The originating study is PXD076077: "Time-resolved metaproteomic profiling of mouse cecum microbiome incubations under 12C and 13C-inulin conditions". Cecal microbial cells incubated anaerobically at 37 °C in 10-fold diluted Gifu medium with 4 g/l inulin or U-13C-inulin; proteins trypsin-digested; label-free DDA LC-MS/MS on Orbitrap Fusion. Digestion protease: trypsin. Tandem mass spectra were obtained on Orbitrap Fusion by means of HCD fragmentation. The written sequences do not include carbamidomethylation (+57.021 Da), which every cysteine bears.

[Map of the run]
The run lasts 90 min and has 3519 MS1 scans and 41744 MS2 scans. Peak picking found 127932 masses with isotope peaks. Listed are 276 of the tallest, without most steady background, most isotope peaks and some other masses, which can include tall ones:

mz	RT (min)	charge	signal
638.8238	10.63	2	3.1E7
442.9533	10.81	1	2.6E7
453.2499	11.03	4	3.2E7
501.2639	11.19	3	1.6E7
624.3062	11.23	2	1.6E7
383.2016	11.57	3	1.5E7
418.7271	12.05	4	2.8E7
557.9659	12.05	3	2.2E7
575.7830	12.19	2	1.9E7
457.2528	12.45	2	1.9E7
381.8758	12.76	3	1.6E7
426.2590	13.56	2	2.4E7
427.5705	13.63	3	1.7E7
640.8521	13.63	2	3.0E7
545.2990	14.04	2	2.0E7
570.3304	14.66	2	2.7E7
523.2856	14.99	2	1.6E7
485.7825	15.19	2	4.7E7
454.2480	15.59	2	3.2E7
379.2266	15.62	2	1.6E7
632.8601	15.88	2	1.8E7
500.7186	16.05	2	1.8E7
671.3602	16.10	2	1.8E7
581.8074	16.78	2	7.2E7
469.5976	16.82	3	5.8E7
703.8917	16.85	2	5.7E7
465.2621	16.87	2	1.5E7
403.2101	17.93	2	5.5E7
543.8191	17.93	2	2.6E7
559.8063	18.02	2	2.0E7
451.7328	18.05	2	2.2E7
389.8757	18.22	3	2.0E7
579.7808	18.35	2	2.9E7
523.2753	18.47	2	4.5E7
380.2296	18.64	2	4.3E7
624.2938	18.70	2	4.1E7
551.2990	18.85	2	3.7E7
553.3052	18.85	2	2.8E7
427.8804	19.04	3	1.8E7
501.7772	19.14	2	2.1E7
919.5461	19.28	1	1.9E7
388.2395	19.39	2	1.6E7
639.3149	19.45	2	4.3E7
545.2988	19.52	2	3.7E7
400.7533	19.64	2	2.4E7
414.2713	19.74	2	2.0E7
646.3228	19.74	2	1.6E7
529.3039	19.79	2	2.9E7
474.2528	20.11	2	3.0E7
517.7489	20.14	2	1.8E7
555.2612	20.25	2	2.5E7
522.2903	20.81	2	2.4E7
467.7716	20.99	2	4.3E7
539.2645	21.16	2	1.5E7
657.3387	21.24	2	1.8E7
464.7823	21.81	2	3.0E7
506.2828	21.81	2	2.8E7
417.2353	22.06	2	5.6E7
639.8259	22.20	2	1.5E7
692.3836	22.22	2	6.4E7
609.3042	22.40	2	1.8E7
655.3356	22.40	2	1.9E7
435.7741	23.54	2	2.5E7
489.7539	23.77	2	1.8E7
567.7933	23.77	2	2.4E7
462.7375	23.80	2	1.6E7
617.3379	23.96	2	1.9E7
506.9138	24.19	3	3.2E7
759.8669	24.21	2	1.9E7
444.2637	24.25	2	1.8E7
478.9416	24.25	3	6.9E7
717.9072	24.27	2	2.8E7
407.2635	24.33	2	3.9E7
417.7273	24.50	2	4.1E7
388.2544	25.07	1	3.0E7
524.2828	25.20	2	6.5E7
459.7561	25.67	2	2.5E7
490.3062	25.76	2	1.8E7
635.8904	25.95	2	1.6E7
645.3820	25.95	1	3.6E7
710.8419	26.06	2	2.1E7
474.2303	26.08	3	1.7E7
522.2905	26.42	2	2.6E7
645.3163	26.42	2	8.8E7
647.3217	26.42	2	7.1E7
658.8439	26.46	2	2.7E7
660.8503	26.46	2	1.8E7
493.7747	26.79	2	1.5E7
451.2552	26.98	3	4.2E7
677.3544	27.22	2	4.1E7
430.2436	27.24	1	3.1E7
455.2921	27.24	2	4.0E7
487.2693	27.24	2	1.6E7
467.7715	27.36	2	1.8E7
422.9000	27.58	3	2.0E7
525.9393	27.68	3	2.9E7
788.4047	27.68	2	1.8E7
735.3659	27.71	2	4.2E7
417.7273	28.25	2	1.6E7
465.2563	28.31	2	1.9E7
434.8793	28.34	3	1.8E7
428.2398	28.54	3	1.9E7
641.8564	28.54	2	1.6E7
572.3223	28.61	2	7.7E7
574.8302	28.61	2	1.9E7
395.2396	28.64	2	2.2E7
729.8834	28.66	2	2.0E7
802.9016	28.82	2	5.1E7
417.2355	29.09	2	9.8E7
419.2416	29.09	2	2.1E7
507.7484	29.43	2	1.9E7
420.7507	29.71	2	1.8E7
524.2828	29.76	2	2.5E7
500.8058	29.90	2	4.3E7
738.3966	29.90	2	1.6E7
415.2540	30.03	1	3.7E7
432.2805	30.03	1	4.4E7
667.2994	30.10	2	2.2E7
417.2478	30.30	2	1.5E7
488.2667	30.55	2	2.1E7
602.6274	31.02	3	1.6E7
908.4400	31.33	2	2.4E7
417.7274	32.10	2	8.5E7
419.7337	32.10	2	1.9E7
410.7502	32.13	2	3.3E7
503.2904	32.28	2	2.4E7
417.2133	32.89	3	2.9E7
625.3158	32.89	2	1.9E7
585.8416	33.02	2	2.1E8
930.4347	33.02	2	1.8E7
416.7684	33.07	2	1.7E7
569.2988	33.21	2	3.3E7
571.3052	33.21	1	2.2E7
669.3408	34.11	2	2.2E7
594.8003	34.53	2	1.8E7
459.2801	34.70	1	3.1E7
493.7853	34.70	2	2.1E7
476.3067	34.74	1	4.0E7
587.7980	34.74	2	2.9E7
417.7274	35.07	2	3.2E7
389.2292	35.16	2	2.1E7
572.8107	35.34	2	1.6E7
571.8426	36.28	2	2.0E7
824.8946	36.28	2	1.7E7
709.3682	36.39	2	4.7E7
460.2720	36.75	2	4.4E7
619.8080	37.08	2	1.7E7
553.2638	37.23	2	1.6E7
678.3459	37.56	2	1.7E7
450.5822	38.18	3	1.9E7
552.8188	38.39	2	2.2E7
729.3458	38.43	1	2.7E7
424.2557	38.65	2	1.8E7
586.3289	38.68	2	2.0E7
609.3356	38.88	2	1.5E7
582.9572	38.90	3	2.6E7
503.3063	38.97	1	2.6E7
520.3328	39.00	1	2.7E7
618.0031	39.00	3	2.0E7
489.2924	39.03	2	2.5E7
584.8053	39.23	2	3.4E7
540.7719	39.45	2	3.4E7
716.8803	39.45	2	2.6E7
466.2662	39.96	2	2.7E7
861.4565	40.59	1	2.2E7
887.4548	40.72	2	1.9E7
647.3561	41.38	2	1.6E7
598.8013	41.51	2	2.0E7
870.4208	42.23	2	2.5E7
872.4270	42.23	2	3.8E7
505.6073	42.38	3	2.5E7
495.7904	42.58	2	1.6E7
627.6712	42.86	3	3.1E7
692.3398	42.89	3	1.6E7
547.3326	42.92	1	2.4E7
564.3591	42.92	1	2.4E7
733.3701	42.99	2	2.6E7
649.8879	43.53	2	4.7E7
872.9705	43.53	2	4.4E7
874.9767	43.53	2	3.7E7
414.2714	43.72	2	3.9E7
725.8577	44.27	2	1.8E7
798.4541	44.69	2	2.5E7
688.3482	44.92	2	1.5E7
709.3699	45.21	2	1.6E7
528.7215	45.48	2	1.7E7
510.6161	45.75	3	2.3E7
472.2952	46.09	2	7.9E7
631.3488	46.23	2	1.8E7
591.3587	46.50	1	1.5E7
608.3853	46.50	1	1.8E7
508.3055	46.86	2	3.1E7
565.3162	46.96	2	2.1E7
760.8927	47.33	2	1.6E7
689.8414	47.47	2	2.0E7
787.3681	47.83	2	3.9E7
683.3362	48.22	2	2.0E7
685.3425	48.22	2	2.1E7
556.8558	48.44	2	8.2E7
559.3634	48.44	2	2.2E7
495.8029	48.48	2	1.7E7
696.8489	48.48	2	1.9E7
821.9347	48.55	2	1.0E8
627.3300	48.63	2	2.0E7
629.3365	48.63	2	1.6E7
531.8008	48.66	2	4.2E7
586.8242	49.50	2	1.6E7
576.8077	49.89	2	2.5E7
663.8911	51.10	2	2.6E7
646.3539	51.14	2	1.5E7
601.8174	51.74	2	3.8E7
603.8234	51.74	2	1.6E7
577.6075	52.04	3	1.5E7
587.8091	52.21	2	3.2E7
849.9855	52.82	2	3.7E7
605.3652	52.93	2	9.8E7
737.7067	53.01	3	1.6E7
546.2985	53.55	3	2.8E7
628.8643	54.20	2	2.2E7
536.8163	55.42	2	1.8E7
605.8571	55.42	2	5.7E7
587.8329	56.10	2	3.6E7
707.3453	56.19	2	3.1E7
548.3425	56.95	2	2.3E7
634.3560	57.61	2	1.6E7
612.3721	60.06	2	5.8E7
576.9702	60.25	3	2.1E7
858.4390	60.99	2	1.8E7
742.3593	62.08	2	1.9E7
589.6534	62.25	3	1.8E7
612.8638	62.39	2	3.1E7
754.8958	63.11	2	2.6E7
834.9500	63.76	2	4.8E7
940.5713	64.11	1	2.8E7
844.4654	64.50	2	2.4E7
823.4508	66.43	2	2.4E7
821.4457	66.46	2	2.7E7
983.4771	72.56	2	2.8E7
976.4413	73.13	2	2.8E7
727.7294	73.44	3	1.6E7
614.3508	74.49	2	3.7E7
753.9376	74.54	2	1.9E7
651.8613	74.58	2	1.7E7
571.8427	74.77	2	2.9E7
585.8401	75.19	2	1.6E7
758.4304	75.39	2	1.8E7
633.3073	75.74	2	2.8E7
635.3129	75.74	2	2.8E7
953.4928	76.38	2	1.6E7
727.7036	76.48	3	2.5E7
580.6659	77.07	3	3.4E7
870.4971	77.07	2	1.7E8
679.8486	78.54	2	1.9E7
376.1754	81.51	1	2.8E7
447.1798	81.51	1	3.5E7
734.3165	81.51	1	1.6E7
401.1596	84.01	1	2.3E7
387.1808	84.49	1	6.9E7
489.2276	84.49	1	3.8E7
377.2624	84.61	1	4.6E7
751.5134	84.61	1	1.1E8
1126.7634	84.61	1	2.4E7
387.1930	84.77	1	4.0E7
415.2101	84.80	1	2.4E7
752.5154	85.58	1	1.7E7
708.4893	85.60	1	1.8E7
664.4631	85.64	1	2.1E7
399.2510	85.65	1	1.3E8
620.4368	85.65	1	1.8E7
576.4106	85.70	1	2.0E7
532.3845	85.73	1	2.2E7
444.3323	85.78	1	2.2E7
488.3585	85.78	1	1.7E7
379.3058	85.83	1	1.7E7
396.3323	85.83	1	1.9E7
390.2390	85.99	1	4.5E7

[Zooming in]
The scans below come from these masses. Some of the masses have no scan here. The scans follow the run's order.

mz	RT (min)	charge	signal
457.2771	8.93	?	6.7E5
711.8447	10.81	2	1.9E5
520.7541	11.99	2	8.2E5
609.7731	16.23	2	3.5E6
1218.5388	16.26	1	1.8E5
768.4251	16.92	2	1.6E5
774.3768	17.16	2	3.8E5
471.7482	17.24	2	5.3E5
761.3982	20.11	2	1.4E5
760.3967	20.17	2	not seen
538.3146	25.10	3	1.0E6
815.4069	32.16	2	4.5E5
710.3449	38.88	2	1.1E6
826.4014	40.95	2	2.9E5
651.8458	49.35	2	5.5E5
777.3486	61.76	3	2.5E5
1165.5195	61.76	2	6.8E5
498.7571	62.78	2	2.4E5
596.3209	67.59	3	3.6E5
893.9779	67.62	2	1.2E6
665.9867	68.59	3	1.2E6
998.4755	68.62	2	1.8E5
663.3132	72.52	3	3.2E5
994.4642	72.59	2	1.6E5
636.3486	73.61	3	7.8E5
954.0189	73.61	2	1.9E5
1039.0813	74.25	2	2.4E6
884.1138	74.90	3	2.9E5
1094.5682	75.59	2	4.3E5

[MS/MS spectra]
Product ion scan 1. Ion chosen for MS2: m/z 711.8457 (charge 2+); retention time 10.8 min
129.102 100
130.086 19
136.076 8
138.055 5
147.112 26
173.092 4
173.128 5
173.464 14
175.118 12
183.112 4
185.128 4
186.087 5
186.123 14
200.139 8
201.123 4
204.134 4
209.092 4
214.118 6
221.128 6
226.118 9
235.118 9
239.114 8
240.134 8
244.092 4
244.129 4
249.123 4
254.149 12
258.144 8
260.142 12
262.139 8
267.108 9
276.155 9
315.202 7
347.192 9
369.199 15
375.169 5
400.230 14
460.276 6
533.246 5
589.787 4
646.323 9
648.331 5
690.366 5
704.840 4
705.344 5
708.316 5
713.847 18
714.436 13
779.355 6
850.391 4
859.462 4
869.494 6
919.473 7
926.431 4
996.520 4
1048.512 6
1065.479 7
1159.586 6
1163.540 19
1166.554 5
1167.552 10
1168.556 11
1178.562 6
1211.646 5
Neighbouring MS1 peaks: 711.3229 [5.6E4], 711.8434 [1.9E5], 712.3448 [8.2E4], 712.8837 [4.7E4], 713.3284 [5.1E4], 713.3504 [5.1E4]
Candidate peptides:
#1 MKDETQTELAEK | 99%
Matched peaks: y1 (147.112), y2 (276.155), y3 (347.192), y4 (460.276), y6 (690.366), y8 (919.473), y9 (1048.512), y10 (1163.540), y11^2 (646.323), b2 (260.142), b3 (375.169), y1-H2O (129.102), y1-NH3 (130.086), y2-H2O (258.144)

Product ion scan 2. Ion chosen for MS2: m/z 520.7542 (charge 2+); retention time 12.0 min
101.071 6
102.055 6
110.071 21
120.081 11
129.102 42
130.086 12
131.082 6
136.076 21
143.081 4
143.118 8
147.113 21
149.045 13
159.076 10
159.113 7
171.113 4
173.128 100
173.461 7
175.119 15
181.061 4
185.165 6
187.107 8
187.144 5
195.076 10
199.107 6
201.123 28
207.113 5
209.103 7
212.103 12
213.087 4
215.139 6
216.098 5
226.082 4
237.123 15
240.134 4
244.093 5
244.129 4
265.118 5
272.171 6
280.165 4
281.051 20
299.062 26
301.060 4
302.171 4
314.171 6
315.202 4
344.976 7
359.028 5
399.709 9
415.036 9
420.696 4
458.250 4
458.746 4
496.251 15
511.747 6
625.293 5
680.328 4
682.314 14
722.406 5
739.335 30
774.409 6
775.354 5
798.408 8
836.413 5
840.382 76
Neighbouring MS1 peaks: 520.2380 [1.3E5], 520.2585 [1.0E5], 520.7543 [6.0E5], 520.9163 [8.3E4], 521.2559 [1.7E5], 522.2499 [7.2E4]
Candidate peptides:
#1 SITGGEGTYR | 99%
Matched peaks: y1 (175.119), y4 (496.251), y5 (625.293), y6 (682.314), y7 (739.335), y8 (840.382), y8^2 (420.696), b2 (201.123), b3 (302.171), a2 (173.128), p-H2O^2 (511.747), int TG-CO (131.082), int TG (159.076), int IT-CO (187.144), int IT (215.139), int TGG (216.098), int GGE-H2O (226.082), int TY-CO (237.123), int GGE (244.093), int TY (265.118), Imm-E (102.055), Imm-Y (136.076)

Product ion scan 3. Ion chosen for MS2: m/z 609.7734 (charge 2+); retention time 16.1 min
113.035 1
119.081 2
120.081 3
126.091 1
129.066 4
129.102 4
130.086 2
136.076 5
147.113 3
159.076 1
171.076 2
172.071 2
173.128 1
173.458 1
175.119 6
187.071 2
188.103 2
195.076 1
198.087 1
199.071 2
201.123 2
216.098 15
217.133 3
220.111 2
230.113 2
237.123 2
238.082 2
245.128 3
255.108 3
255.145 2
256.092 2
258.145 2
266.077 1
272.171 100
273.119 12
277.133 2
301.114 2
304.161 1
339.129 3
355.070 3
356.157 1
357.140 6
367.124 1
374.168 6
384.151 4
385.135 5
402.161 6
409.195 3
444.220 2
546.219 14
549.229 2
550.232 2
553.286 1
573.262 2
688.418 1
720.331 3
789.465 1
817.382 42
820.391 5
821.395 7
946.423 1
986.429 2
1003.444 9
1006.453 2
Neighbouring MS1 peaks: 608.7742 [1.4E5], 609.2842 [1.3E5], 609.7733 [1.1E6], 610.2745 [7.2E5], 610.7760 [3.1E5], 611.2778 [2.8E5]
Candidate peptides:
#1 TNGEPFEGDPR | 99%
Matched peaks: y1 (175.119), y2 (272.171), y4 (444.220), y5 (573.262), y6 (720.331), y7 (817.382), y7^2 (409.195), y8 (946.423), y9 (1003.444), b2 (216.098), b3 (273.119), b4 (402.161), y2-NH3 (255.145), y9-NH3 (986.429), b2-H2O (198.087), b2-NH3 (199.071), b3-H2O (255.108), b3-NH3 (256.092), b4-H2O (384.151), b4-NH3 (385.135), a2 (188.103), a4 (374.168), int GE-CO (159.076), int NG (172.071), int GE (187.071), int PF-CO (217.133), int PF (245.128), int NGE (301.114), int PFEGD (546.219), Imm-F (120.081)

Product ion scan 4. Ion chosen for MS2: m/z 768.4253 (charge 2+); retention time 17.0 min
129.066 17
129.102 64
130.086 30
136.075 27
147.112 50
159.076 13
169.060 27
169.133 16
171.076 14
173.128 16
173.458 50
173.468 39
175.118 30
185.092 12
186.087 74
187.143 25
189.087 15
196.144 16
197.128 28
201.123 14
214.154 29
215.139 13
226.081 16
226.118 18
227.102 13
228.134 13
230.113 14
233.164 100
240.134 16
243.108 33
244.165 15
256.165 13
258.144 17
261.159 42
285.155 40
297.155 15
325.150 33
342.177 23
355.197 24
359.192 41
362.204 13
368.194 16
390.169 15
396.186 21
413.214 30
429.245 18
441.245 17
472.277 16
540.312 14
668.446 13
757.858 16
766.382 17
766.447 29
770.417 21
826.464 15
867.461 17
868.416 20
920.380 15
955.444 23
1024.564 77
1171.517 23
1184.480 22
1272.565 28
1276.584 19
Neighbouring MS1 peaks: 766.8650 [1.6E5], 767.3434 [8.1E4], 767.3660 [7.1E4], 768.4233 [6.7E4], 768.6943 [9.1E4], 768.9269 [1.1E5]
Candidate peptides:
#1 QNVAVPTPEKPVEK | 99%
Matched peaks: y1 (147.112), y4 (472.277), y7 (826.464), y9 (1024.564), b2 (243.108), b3 (342.177), b4 (413.214), y1-H2O (129.102), y1-NH3 (130.086), y2-H2O (258.144), b2-NH3 (226.081), b3-NH3 (325.150), b4-NH3 (396.186), int NVA (285.155), int PEK (355.197)
Further peaks fit a co-eluting peptide: LFTSESVSEGHPDK, charge 2, m/z 766.86; its peaks: b2 (261.159), y3 (359.192), b3 (362.204), y8 (868.416), y9 (955.444), y11 (1171.517), y12 (1272.565)

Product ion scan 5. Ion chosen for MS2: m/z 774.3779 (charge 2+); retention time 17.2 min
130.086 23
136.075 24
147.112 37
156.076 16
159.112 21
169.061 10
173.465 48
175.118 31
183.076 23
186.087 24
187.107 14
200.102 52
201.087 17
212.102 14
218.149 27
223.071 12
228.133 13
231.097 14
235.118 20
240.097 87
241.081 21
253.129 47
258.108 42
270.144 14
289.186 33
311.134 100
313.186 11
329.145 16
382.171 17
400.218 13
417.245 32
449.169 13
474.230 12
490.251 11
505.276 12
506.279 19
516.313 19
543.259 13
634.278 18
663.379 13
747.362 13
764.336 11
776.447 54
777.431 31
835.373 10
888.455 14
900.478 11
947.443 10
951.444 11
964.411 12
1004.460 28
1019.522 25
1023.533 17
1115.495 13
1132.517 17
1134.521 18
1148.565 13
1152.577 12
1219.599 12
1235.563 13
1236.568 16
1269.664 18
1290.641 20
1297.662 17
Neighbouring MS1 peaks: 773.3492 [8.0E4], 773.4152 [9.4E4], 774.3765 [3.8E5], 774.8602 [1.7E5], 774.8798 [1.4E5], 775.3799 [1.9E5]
Candidate peptides:
#1 EQAAENQNFVQAAK | 99%
Matched peaks: y1 (147.112), y2 (218.149), y3 (289.186), y4 (417.245), y5 (516.313), y6 (663.379), y9 (1019.522), y10 (1148.565), y11 (1219.599), y12 (1290.641), b2 (258.108), b3 (329.145), y1-NH3 (130.086), y4-NH3 (400.218), y8-NH3 (888.455), b2-H2O (240.097), b2-NH3 (241.081), b3-H2O (311.134), b4-H2O (382.171), int AE-H2O (183.076), int QA (200.102), int AE (201.087), int VQ (228.133)

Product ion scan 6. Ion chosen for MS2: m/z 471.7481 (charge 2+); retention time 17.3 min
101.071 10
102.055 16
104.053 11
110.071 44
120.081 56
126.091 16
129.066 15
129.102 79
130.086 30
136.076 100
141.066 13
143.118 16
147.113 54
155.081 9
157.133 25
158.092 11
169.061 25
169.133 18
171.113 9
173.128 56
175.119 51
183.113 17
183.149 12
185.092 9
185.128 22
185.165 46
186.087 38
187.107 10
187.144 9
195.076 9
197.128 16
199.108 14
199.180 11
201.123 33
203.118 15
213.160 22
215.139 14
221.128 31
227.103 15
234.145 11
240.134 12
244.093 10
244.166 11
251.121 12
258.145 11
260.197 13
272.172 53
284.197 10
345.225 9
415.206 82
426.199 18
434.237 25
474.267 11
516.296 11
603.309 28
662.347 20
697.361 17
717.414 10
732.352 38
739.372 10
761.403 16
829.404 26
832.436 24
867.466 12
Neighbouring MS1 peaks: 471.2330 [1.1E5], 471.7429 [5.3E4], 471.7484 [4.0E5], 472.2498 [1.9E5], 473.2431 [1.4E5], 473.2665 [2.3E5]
Candidate peptides:
#1 LPEEEGLR | 99%
Matched peaks: y1 (175.119), y3 (345.225), y4 (474.267), y5 (603.309), y6 (732.352), y7 (829.404), y7^2 (415.206), y1-NH3 (158.092), a2 (183.149), Imm-E (102.055)

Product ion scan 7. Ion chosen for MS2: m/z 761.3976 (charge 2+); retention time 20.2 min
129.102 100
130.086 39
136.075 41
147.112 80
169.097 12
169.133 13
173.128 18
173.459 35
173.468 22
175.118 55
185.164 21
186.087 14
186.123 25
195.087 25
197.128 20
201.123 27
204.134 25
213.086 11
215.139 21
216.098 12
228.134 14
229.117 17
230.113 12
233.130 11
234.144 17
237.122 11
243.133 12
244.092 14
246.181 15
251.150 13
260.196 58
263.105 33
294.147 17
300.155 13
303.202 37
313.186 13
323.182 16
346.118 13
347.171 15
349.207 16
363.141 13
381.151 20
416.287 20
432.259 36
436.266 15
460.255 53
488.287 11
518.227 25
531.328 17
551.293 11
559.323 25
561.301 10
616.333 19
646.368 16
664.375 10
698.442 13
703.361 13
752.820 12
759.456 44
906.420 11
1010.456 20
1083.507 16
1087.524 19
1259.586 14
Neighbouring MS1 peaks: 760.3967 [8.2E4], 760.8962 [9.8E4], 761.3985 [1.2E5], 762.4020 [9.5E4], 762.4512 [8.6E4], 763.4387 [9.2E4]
Candidate peptides:
#1 KGHIDIYESTDLK isolated at M+3 | 99%
Matched peaks: y1 (147.112), y2 (260.196), b2 (186.123), b3 (323.182), b4 (436.266), b5 (551.293), b6 (664.375), b11 (1259.586), y1-H2O (129.102), y1-NH3 (130.086), b2-NH3 (169.097), b6-H2O (646.368), Imm-Y (136.075)

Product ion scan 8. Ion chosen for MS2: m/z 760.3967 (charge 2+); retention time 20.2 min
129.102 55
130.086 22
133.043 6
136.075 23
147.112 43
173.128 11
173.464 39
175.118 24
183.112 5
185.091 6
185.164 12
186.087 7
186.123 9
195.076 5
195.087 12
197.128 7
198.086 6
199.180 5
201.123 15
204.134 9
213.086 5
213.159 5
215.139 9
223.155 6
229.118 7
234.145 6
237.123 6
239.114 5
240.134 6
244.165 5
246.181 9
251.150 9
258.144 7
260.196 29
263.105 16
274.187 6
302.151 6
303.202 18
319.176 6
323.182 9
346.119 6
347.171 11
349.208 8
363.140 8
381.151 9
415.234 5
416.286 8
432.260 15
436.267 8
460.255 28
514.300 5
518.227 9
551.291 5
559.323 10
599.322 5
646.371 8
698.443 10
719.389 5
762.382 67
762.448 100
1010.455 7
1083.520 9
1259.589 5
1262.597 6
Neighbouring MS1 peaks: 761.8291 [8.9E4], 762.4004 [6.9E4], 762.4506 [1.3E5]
Candidate peptides:
#1 KGHIDIYESTDLK isolated at M+1 | 99%
Matched peaks: y1 (147.112), y2 (260.196), y9 (1083.520), b2 (186.123), b3 (323.182), b4 (436.267), b5 (551.291), b11 (1259.589), y1-H2O (129.102), y1-NH3 (130.086), b6-H2O (646.371), Imm-Y (136.075)

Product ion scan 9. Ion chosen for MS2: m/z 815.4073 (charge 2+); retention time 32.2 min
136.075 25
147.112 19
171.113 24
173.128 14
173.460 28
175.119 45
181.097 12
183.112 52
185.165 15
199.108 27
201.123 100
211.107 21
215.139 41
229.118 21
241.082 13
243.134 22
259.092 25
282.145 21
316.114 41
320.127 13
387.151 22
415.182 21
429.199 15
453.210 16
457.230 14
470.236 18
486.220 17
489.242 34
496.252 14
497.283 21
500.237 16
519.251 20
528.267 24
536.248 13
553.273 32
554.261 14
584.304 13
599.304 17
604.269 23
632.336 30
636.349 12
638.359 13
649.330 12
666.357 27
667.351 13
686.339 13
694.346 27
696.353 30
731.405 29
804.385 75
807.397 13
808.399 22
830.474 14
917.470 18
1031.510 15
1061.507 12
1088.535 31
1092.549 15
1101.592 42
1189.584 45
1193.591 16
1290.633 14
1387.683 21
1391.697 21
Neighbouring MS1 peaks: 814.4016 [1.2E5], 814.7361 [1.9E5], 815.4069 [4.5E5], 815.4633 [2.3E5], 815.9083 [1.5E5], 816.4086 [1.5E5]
Candidate peptides:
#1 IEPTTGNISIDANER | 99%
Matched peaks: y1 (175.119), y4 (489.242), y5 (604.269), y7 (804.385), y8 (917.470), y9 (1031.510), y10 (1088.535), y11 (1189.584), y12 (1290.633), y13 (1387.683), y13^2 (694.346), b2 (243.134), b6 (599.304), a2 (215.139), int EPTT (429.199), int PTTGNI (584.304)

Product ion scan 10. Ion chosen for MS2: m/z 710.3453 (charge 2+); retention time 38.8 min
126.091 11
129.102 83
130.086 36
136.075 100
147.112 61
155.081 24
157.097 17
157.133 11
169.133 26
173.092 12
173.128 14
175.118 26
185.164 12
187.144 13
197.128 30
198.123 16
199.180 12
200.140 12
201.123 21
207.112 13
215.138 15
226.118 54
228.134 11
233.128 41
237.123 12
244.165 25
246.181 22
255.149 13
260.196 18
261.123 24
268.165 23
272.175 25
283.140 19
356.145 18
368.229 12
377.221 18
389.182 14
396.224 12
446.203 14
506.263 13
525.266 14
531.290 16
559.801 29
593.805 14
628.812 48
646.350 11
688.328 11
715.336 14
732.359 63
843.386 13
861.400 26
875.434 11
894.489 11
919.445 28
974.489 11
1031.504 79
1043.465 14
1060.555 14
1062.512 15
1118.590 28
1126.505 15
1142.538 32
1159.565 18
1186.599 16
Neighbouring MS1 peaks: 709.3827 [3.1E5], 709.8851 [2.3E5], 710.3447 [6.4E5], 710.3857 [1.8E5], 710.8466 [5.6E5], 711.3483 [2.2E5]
Candidate peptides:
#1 YPQGIEPEEMVK | 99%
Matched peaks: y1 (147.112), y2 (246.181), y3 (377.221), y4 (506.263), y6 (732.359), y7 (861.400), y8 (974.489), y9 (1031.504), y10 (1159.565), y11^2 (628.812), b2 (261.123), b3 (389.182), b4 (446.203), b6 (688.328), b9 (1043.465), y1-H2O (129.102), y1-NH3 (130.086), y6-NH3 (715.336), y7-H2O (843.386), y10-NH3 (1142.538), a2 (233.128), int PQ-CO (198.123), int PQ (226.118), int PQG (283.140), int EPE (356.145), int PQGI (396.224), int PQGIE (525.266), Imm-Y (136.075)

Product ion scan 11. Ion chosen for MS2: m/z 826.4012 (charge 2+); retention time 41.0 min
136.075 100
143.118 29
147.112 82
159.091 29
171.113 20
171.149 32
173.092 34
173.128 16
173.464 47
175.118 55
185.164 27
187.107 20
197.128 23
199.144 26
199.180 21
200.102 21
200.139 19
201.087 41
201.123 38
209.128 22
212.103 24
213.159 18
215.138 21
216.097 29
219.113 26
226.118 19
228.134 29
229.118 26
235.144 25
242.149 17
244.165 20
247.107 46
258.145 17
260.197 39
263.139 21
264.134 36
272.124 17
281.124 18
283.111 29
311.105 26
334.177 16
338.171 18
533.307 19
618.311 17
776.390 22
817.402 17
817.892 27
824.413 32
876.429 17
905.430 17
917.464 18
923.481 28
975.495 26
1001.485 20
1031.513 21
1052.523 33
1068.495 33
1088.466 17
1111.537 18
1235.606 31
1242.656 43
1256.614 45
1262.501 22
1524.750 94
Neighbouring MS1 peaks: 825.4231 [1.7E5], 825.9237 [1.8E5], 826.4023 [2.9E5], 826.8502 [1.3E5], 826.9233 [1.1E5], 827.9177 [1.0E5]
Candidate peptides:
#1 QYDTLNHDYELLK | 35%
Matched peaks: y1 (147.112), y2 (260.197), y7 (917.464), y8 (1031.513), b10-NH3 (1262.501), a2 (264.134), p-H2O^2 (817.402), p-NH3^2 (817.892), Imm-Y (136.075)

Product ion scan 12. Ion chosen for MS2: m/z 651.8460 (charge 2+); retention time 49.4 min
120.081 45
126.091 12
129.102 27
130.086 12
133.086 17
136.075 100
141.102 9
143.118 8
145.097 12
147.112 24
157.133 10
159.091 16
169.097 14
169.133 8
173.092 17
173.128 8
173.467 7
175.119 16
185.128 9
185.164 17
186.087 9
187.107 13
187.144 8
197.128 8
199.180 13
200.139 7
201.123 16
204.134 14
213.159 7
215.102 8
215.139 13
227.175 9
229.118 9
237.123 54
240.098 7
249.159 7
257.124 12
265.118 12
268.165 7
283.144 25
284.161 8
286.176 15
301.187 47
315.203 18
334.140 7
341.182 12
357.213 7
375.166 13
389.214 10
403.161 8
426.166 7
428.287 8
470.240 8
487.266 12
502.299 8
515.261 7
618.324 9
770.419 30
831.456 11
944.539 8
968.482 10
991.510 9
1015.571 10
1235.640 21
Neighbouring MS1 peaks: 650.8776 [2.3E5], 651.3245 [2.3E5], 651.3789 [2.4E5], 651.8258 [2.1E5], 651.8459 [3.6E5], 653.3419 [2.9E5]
Candidate peptides:
#1 QGAYIPSVWPGK | 99%
Matched peaks: y1 (147.112), y2 (204.134), y3 (301.187), y4 (487.266), y7 (770.419), b2 (186.087), b3 (257.124), y1-H2O (129.102), y1-NH3 (130.086), y2-NH3 (187.107), y3-NH3 (284.161), y4-NH3 (470.240), b3-NH3 (240.098), b4-NH3 (403.161), b5-H2O (515.261), Imm-Y (136.075), Imm-W (159.091)
Further peaks fit a co-eluting peptide: TALALDTIINQK, charge 2, m/z 650.88; its peaks: b2 (173.092), b3 (286.176), b4 (357.213), y3 (389.214), y4 (502.299), y7 (831.456), y8 (944.539), y9 (1015.571)

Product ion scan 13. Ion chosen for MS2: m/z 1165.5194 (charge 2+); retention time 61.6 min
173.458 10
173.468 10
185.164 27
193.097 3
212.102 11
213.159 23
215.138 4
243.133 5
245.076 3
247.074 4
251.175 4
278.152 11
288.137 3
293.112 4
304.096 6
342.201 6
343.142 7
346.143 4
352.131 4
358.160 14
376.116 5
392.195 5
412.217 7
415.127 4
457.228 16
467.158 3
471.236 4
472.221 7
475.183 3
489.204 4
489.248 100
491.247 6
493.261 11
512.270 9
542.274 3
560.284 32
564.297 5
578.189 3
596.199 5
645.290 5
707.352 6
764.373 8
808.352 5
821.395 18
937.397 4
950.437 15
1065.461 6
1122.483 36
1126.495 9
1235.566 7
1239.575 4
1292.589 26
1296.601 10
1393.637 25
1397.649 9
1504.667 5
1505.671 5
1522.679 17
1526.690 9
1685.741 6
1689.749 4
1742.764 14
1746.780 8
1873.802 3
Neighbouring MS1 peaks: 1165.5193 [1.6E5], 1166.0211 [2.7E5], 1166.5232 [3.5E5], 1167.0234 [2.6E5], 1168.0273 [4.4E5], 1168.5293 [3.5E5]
Candidate peptides:
#1 VLEDMGYETGLGDEGGFAPNMK | 99%
Matched peaks: y2 (278.152), y3 (392.195), y4 (489.248), y5 (560.284), y6 (707.352), y7 (764.373), y8 (821.395), y9 (950.437), y10 (1065.461), y11 (1122.483), y12 (1235.566), y13 (1292.589), y14 (1393.637), y15 (1522.679), y16 (1685.741), y17 (1742.764), y18 (1873.802), b2 (213.159), b3 (342.201), b4 (457.228), b6 (645.290), b7 (808.352), b8 (937.397), y4-H2O (471.236), y4-NH3 (472.221), y15-H2O (1504.667), a2 (185.164), int PN (212.102), int LE-CO (215.138), int LE (243.133), int ED (245.076), int DM (247.074), int YE (293.112), int DMG (304.096), int PNM (343.142), int MGY (352.131), int LED (358.160), int EDM (376.116), int DMGY (467.158), y15-H2O+i (1505.671)

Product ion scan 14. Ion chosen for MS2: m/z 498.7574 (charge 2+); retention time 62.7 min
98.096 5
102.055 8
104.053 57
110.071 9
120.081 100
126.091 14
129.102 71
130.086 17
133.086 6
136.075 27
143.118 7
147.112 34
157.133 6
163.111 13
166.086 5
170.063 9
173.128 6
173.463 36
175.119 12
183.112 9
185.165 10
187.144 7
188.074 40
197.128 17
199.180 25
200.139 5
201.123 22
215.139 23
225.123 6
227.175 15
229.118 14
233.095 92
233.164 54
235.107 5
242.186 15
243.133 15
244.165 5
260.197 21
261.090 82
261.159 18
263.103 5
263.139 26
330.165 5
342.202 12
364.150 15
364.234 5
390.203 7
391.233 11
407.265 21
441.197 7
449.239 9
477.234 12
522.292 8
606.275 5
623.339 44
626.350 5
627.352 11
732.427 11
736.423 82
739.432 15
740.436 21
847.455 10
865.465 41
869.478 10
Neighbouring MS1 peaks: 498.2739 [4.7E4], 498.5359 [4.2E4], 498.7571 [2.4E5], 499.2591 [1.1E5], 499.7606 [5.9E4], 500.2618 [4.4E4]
Candidate peptides:
#1 MEITDFLK | 99%
Matched peaks: y1 (147.112), y2 (260.197), y3 (407.265), y4 (522.292), y5 (623.339), y6 (736.423), y7 (865.465), b2 (261.090), y1-H2O (129.102), y1-NH3 (130.086), y2-H2O (242.186), y7-H2O (847.455), a2 (233.095), int IT-CO (187.144), int IT-H2O (197.128), int IT (215.139), int EI-H2O (225.123), int FL-CO (233.164), int DF-CO (235.107), int EI (243.133), int FL (261.159), int DF (263.103), int ITD (330.165), int TDF (364.150), int ITDF (477.234), Imm-E (102.055), Imm-M (104.053), Imm-F (120.081)

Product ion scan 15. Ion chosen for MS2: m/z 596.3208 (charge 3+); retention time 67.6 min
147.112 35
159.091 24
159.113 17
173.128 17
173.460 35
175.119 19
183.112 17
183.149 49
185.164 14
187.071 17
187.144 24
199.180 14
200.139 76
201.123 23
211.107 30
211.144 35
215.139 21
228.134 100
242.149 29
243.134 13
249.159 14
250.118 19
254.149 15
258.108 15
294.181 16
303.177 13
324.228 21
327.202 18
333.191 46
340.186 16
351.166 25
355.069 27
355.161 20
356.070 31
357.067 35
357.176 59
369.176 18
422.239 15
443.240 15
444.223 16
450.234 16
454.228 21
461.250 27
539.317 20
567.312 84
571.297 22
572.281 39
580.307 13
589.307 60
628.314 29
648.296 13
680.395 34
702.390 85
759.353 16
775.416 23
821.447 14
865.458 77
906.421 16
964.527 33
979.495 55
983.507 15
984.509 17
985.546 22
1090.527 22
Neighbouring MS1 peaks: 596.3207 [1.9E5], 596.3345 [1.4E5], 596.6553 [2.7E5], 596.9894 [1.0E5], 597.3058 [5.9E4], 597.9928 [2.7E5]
Candidate peptides:
#1 VQEPIIQNYIQQWK | 99%
Matched peaks: y1 (147.112), y2 (333.191), y3 (461.250), y4 (589.307), y5 (702.390), y6 (865.458), y7 (979.495), b2 (228.134), b3 (357.176), b4 (454.228), b5 (567.312), b6 (680.395), y3-H2O (443.240), y3-NH3 (444.223), y4-H2O (571.297), y4-NH3 (572.281), y8-NH3 (1090.527), b2-NH3 (211.107), a2 (200.139), a5 (539.317), int PI-CO (183.149), int PI (211.144), int IQ (242.149), int QE (258.108), int PII (324.228), int EPI (340.186), int QEP (355.161), Imm-W (159.091)

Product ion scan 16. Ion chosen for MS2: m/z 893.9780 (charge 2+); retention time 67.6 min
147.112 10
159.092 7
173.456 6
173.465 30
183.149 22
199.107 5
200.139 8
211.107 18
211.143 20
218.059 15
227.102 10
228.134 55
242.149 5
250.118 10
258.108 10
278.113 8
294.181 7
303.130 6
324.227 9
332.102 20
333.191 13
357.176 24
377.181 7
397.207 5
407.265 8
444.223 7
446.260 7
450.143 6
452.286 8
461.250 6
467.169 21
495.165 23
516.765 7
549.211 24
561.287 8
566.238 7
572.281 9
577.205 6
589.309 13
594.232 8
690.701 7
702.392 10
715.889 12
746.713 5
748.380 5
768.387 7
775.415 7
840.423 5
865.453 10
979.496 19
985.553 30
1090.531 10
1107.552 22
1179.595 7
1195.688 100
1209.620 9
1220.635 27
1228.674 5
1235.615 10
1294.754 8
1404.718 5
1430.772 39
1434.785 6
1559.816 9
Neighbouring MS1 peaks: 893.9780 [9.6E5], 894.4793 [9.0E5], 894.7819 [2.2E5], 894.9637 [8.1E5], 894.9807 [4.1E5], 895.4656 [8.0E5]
Same neutral mass as scan 15, in a different charge state and at about the same time. The peaks in common include that scan's b3, y1, y2, y3, y4, y5, y6 and y7.
Candidate peptides:
#1 VQEPIIQNYIQQWK | 99%
Matched peaks: y1 (147.112), y2 (333.191), y3 (461.250), y4 (589.309), y5 (702.392), y6 (865.453), y7 (979.496), y8 (1107.552), y9 (1220.635), y11 (1430.772), y11^2 (715.889), y12 (1559.816), b2 (228.134), b3 (357.176), y3-NH3 (444.223), y4-NH3 (572.281), y8-NH3 (1090.531), b2-NH3 (211.107), a2 (200.139), int PII (324.227), int PIIQ (452.286), Imm-W (159.092)

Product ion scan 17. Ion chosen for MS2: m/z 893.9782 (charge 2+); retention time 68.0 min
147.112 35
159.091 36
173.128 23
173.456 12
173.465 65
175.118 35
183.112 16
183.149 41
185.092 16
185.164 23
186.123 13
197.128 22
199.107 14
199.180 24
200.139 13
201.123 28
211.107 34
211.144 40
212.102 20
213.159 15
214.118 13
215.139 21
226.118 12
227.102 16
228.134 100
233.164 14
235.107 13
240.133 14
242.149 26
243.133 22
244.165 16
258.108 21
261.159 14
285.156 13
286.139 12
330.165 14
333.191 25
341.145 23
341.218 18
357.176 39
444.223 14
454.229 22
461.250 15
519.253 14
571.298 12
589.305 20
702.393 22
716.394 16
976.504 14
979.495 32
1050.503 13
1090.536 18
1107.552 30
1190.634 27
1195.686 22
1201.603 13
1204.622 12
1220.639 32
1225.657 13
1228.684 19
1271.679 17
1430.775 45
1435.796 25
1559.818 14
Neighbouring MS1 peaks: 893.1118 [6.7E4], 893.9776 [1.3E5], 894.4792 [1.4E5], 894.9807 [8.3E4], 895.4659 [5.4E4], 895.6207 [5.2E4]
The same precursor as scan 16 and at about the same time. The peaks in common include that scan's y3, y4, y5, y7, y8, y9, y11 and y12.
Candidate peptides:
#1 VQEPIIQNYIQQWK | 99%
Matched peaks: y1 (147.112), y2 (333.191), y3 (461.250), y4 (589.305), y5 (702.393), y7 (979.495), y8 (1107.552), y9 (1220.639), y11 (1430.775), y12 (1559.818), b2 (228.134), b3 (357.176), b4 (454.229), y3-NH3 (444.223), y4-H2O (571.298), y8-NH3 (1090.536), b2-NH3 (211.107), a2 (200.139), int IQNY (519.253), Imm-W (159.091)

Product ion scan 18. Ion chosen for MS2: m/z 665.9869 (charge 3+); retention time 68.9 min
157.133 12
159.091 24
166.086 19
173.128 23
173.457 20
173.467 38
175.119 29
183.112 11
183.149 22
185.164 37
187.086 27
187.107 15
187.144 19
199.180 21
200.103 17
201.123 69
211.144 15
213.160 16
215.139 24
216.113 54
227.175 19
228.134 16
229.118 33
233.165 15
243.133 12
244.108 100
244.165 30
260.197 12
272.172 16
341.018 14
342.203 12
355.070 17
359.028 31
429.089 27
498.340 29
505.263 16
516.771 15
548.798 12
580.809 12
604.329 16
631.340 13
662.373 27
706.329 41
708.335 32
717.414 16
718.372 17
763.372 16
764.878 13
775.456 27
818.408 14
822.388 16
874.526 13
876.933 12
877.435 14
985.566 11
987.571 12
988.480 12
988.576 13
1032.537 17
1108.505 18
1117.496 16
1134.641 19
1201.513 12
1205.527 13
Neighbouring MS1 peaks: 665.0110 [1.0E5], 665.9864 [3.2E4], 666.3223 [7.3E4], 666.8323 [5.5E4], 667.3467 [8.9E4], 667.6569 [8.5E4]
Candidate peptides:
#1 GWIDLPINYDKDEFDR | 90%
Matched peaks: y1 (175.119), y9 (1201.513), y11^2 (706.329), y14^2 (876.933), b2 (244.108), a2 (216.113), Imm-W (159.091), y14^2+i (877.435)

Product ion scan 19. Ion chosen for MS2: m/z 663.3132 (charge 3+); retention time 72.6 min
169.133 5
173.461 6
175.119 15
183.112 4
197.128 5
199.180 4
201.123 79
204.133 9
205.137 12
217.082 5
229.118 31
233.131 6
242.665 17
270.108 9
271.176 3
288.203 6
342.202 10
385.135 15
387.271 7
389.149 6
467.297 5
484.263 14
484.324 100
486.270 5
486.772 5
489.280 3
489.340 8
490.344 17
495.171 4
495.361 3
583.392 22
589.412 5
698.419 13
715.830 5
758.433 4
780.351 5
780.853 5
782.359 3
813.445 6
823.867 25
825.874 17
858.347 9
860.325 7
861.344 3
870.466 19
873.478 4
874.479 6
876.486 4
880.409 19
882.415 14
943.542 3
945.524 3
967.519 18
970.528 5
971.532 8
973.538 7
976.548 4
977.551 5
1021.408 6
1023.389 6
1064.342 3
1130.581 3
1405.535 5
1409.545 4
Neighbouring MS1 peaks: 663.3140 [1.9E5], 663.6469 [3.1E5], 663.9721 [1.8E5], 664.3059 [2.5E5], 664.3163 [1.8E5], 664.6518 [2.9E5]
Candidate peptides:
#1 DLLSEYDYPGDDVPVIR with a sodium ion in place of a proton (+21.982 Da); the site is not settled | 90%
Matched peaks: y1 (175.119), y2 (288.203), y3 (387.271), y4 (484.324), y4^2 (242.665), y5 (583.392), y6 (698.419), y7 (813.445), y8 (870.466), y9 (967.519), y9^2 (484.263), y10 (1130.581), y12^2 (715.830), y13^2 (780.351), y14^2 (823.867), y15^2 (880.409), b2 (229.118), b3 (342.202), b7 (858.347), b8 (1021.408), b12 (1405.535), y2-NH3 (271.176), y4-NH3 (467.297), a2 (201.123), int VP-CO (169.133), int VP (197.128), int SE (217.082), int PGD (270.108), int PGDD (385.135), y13^2+i (780.853)

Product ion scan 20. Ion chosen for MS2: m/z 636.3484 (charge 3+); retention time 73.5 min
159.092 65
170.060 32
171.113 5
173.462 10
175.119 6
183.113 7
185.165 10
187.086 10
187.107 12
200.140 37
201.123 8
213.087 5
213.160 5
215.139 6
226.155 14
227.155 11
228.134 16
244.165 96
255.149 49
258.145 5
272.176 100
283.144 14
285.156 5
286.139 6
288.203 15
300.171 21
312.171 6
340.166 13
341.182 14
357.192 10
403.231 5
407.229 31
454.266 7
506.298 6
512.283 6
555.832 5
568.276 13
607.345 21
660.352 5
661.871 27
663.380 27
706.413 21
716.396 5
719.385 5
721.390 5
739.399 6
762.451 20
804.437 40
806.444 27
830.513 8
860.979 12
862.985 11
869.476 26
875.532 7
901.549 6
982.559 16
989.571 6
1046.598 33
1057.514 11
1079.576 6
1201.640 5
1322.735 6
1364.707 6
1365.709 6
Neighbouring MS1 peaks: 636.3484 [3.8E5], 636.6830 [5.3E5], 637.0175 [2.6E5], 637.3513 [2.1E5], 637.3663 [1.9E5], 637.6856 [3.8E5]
Candidate peptides:
#1 WLGLDPDKLYVTVYPK | 99%
Matched peaks: y2 (244.165), y3 (407.229), y4 (506.298), y5 (607.345), y6 (706.413), y7 (869.476), y8 (982.559), y9^2 (555.832), y11 (1322.735), y11^2 (661.871), y12^2 (719.385), y14^2 (804.437), y15^2 (860.979), b2 (300.171), b3 (357.192), y2-H2O (226.155), a2 (272.176), int LG (171.113), int VT-H2O (183.113), int VT (201.123), int DP (213.087), int GLD (286.139), int PDK (341.182), int PDKL (454.266), int PDKLYV (716.396), Imm-W (159.092)

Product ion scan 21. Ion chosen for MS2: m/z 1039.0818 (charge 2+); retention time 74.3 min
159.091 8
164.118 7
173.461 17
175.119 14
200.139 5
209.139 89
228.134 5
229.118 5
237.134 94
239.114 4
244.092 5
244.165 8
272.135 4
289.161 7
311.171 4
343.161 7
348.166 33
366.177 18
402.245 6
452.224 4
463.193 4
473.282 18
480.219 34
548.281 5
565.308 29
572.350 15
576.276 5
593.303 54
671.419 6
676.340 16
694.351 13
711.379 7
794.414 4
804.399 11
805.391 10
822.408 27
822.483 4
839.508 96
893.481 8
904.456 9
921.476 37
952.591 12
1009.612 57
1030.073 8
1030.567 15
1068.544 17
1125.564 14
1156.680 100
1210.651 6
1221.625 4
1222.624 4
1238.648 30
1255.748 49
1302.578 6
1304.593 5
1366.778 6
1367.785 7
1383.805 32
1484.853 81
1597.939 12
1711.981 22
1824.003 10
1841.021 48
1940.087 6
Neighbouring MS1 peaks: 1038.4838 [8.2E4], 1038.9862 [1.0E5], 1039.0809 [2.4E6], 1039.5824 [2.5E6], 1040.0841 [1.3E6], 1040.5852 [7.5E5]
Candidate peptides: no peptide assigned

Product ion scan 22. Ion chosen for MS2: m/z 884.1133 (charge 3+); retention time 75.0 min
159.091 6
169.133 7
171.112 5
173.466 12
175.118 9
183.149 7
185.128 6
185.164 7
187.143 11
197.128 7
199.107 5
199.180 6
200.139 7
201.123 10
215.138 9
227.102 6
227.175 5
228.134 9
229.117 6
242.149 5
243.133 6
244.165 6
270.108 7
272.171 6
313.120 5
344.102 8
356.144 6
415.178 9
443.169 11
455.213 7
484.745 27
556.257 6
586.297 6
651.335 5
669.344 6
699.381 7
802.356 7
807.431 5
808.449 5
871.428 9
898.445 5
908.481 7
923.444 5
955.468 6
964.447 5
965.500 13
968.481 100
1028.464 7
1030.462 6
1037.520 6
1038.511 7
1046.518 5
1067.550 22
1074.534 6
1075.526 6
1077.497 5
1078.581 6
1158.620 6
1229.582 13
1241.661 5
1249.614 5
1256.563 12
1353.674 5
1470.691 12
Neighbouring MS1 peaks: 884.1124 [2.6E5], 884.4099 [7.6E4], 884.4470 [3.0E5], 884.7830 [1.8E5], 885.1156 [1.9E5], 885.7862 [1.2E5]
Candidate peptides: none found

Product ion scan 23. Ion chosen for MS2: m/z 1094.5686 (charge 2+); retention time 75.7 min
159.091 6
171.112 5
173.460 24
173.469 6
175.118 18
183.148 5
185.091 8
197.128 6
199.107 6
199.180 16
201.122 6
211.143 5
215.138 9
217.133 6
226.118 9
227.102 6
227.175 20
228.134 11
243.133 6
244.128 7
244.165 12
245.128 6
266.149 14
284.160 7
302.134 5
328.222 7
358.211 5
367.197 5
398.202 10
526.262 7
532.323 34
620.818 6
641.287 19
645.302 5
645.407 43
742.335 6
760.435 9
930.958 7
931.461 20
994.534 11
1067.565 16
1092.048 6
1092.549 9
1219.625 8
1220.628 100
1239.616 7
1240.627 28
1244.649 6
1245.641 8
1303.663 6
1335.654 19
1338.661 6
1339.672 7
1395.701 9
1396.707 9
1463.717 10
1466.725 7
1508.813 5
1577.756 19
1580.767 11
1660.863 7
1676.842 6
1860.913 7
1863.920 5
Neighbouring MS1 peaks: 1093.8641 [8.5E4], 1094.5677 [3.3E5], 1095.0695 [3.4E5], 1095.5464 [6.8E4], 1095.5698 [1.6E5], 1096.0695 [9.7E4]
Candidate peptides:
#1 LLTPSVNQDPESFDLPFIR | 99%
Matched peaks: y1 (175.118), y4 (532.323), y5 (645.407), y6 (760.435), y8 (994.534), y10 (1220.628), y11 (1335.654), y12 (1463.717), y13 (1577.756), y16 (1860.913), y16^2 (930.958), b2 (227.175), b3 (328.222), a2 (199.180), int TP-CO (171.112), int LP-CO (183.148), int PS (185.091), int LT-H2O (197.128), int TP (199.107), int LP (211.143), int LT (215.138), int PF-CO (217.133), int PE (227.102), int PF (245.128), int PSV-H2O (266.149), int PSV (284.160), int LPF (358.211), int PSVN (398.202), int PSVNQ (526.262), int PSVNQD (641.287)

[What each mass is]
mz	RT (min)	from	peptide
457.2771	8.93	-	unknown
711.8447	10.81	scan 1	MKDETQTELAEK
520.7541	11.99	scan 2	SITGGEGTYR
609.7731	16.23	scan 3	TNGEPFEGDPR
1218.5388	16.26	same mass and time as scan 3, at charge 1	TNGEPFEGDPR
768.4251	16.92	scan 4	QNVAVPTPEKPVEK
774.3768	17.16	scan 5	EQAAENQNFVQAAK
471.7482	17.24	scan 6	LPEEEGLR
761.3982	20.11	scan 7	KGHIDIYESTDLK isolated at M+3
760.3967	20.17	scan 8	KGHIDIYESTDLK isolated at M+1
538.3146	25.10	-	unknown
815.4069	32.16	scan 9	IEPTTGNISIDANER
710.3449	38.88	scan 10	YPQGIEPEEMVK
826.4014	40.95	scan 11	QYDTLNHDYELLK (only a guess)
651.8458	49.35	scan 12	QGAYIPSVWPGK
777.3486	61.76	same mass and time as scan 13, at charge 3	VLEDMGYETGLGDEGGFAPNMK
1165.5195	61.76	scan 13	VLEDMGYETGLGDEGGFAPNMK
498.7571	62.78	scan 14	MEITDFLK
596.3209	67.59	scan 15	VQEPIIQNYIQQWK
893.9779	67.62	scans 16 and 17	VQEPIIQNYIQQWK
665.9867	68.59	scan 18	GWIDLPINYDKDEFDR
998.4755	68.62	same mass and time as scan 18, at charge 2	GWIDLPINYDKDEFDR
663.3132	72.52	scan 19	DLLSEYDYPGDDVPVIR with a sodium ion in place of a proton (+21.982 Da); the site is not settled
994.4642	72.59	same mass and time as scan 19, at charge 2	DLLSEYDYPGDDVPVIR, carrying a sodium ion in place of a proton (+21.982 Da) at an undetermined site
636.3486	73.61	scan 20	WLGLDPDKLYVTVYPK
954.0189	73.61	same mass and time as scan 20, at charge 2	WLGLDPDKLYVTVYPK
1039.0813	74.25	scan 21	unknown
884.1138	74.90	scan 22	unknown
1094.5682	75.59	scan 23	LLTPSVNQDPESFDLPFIR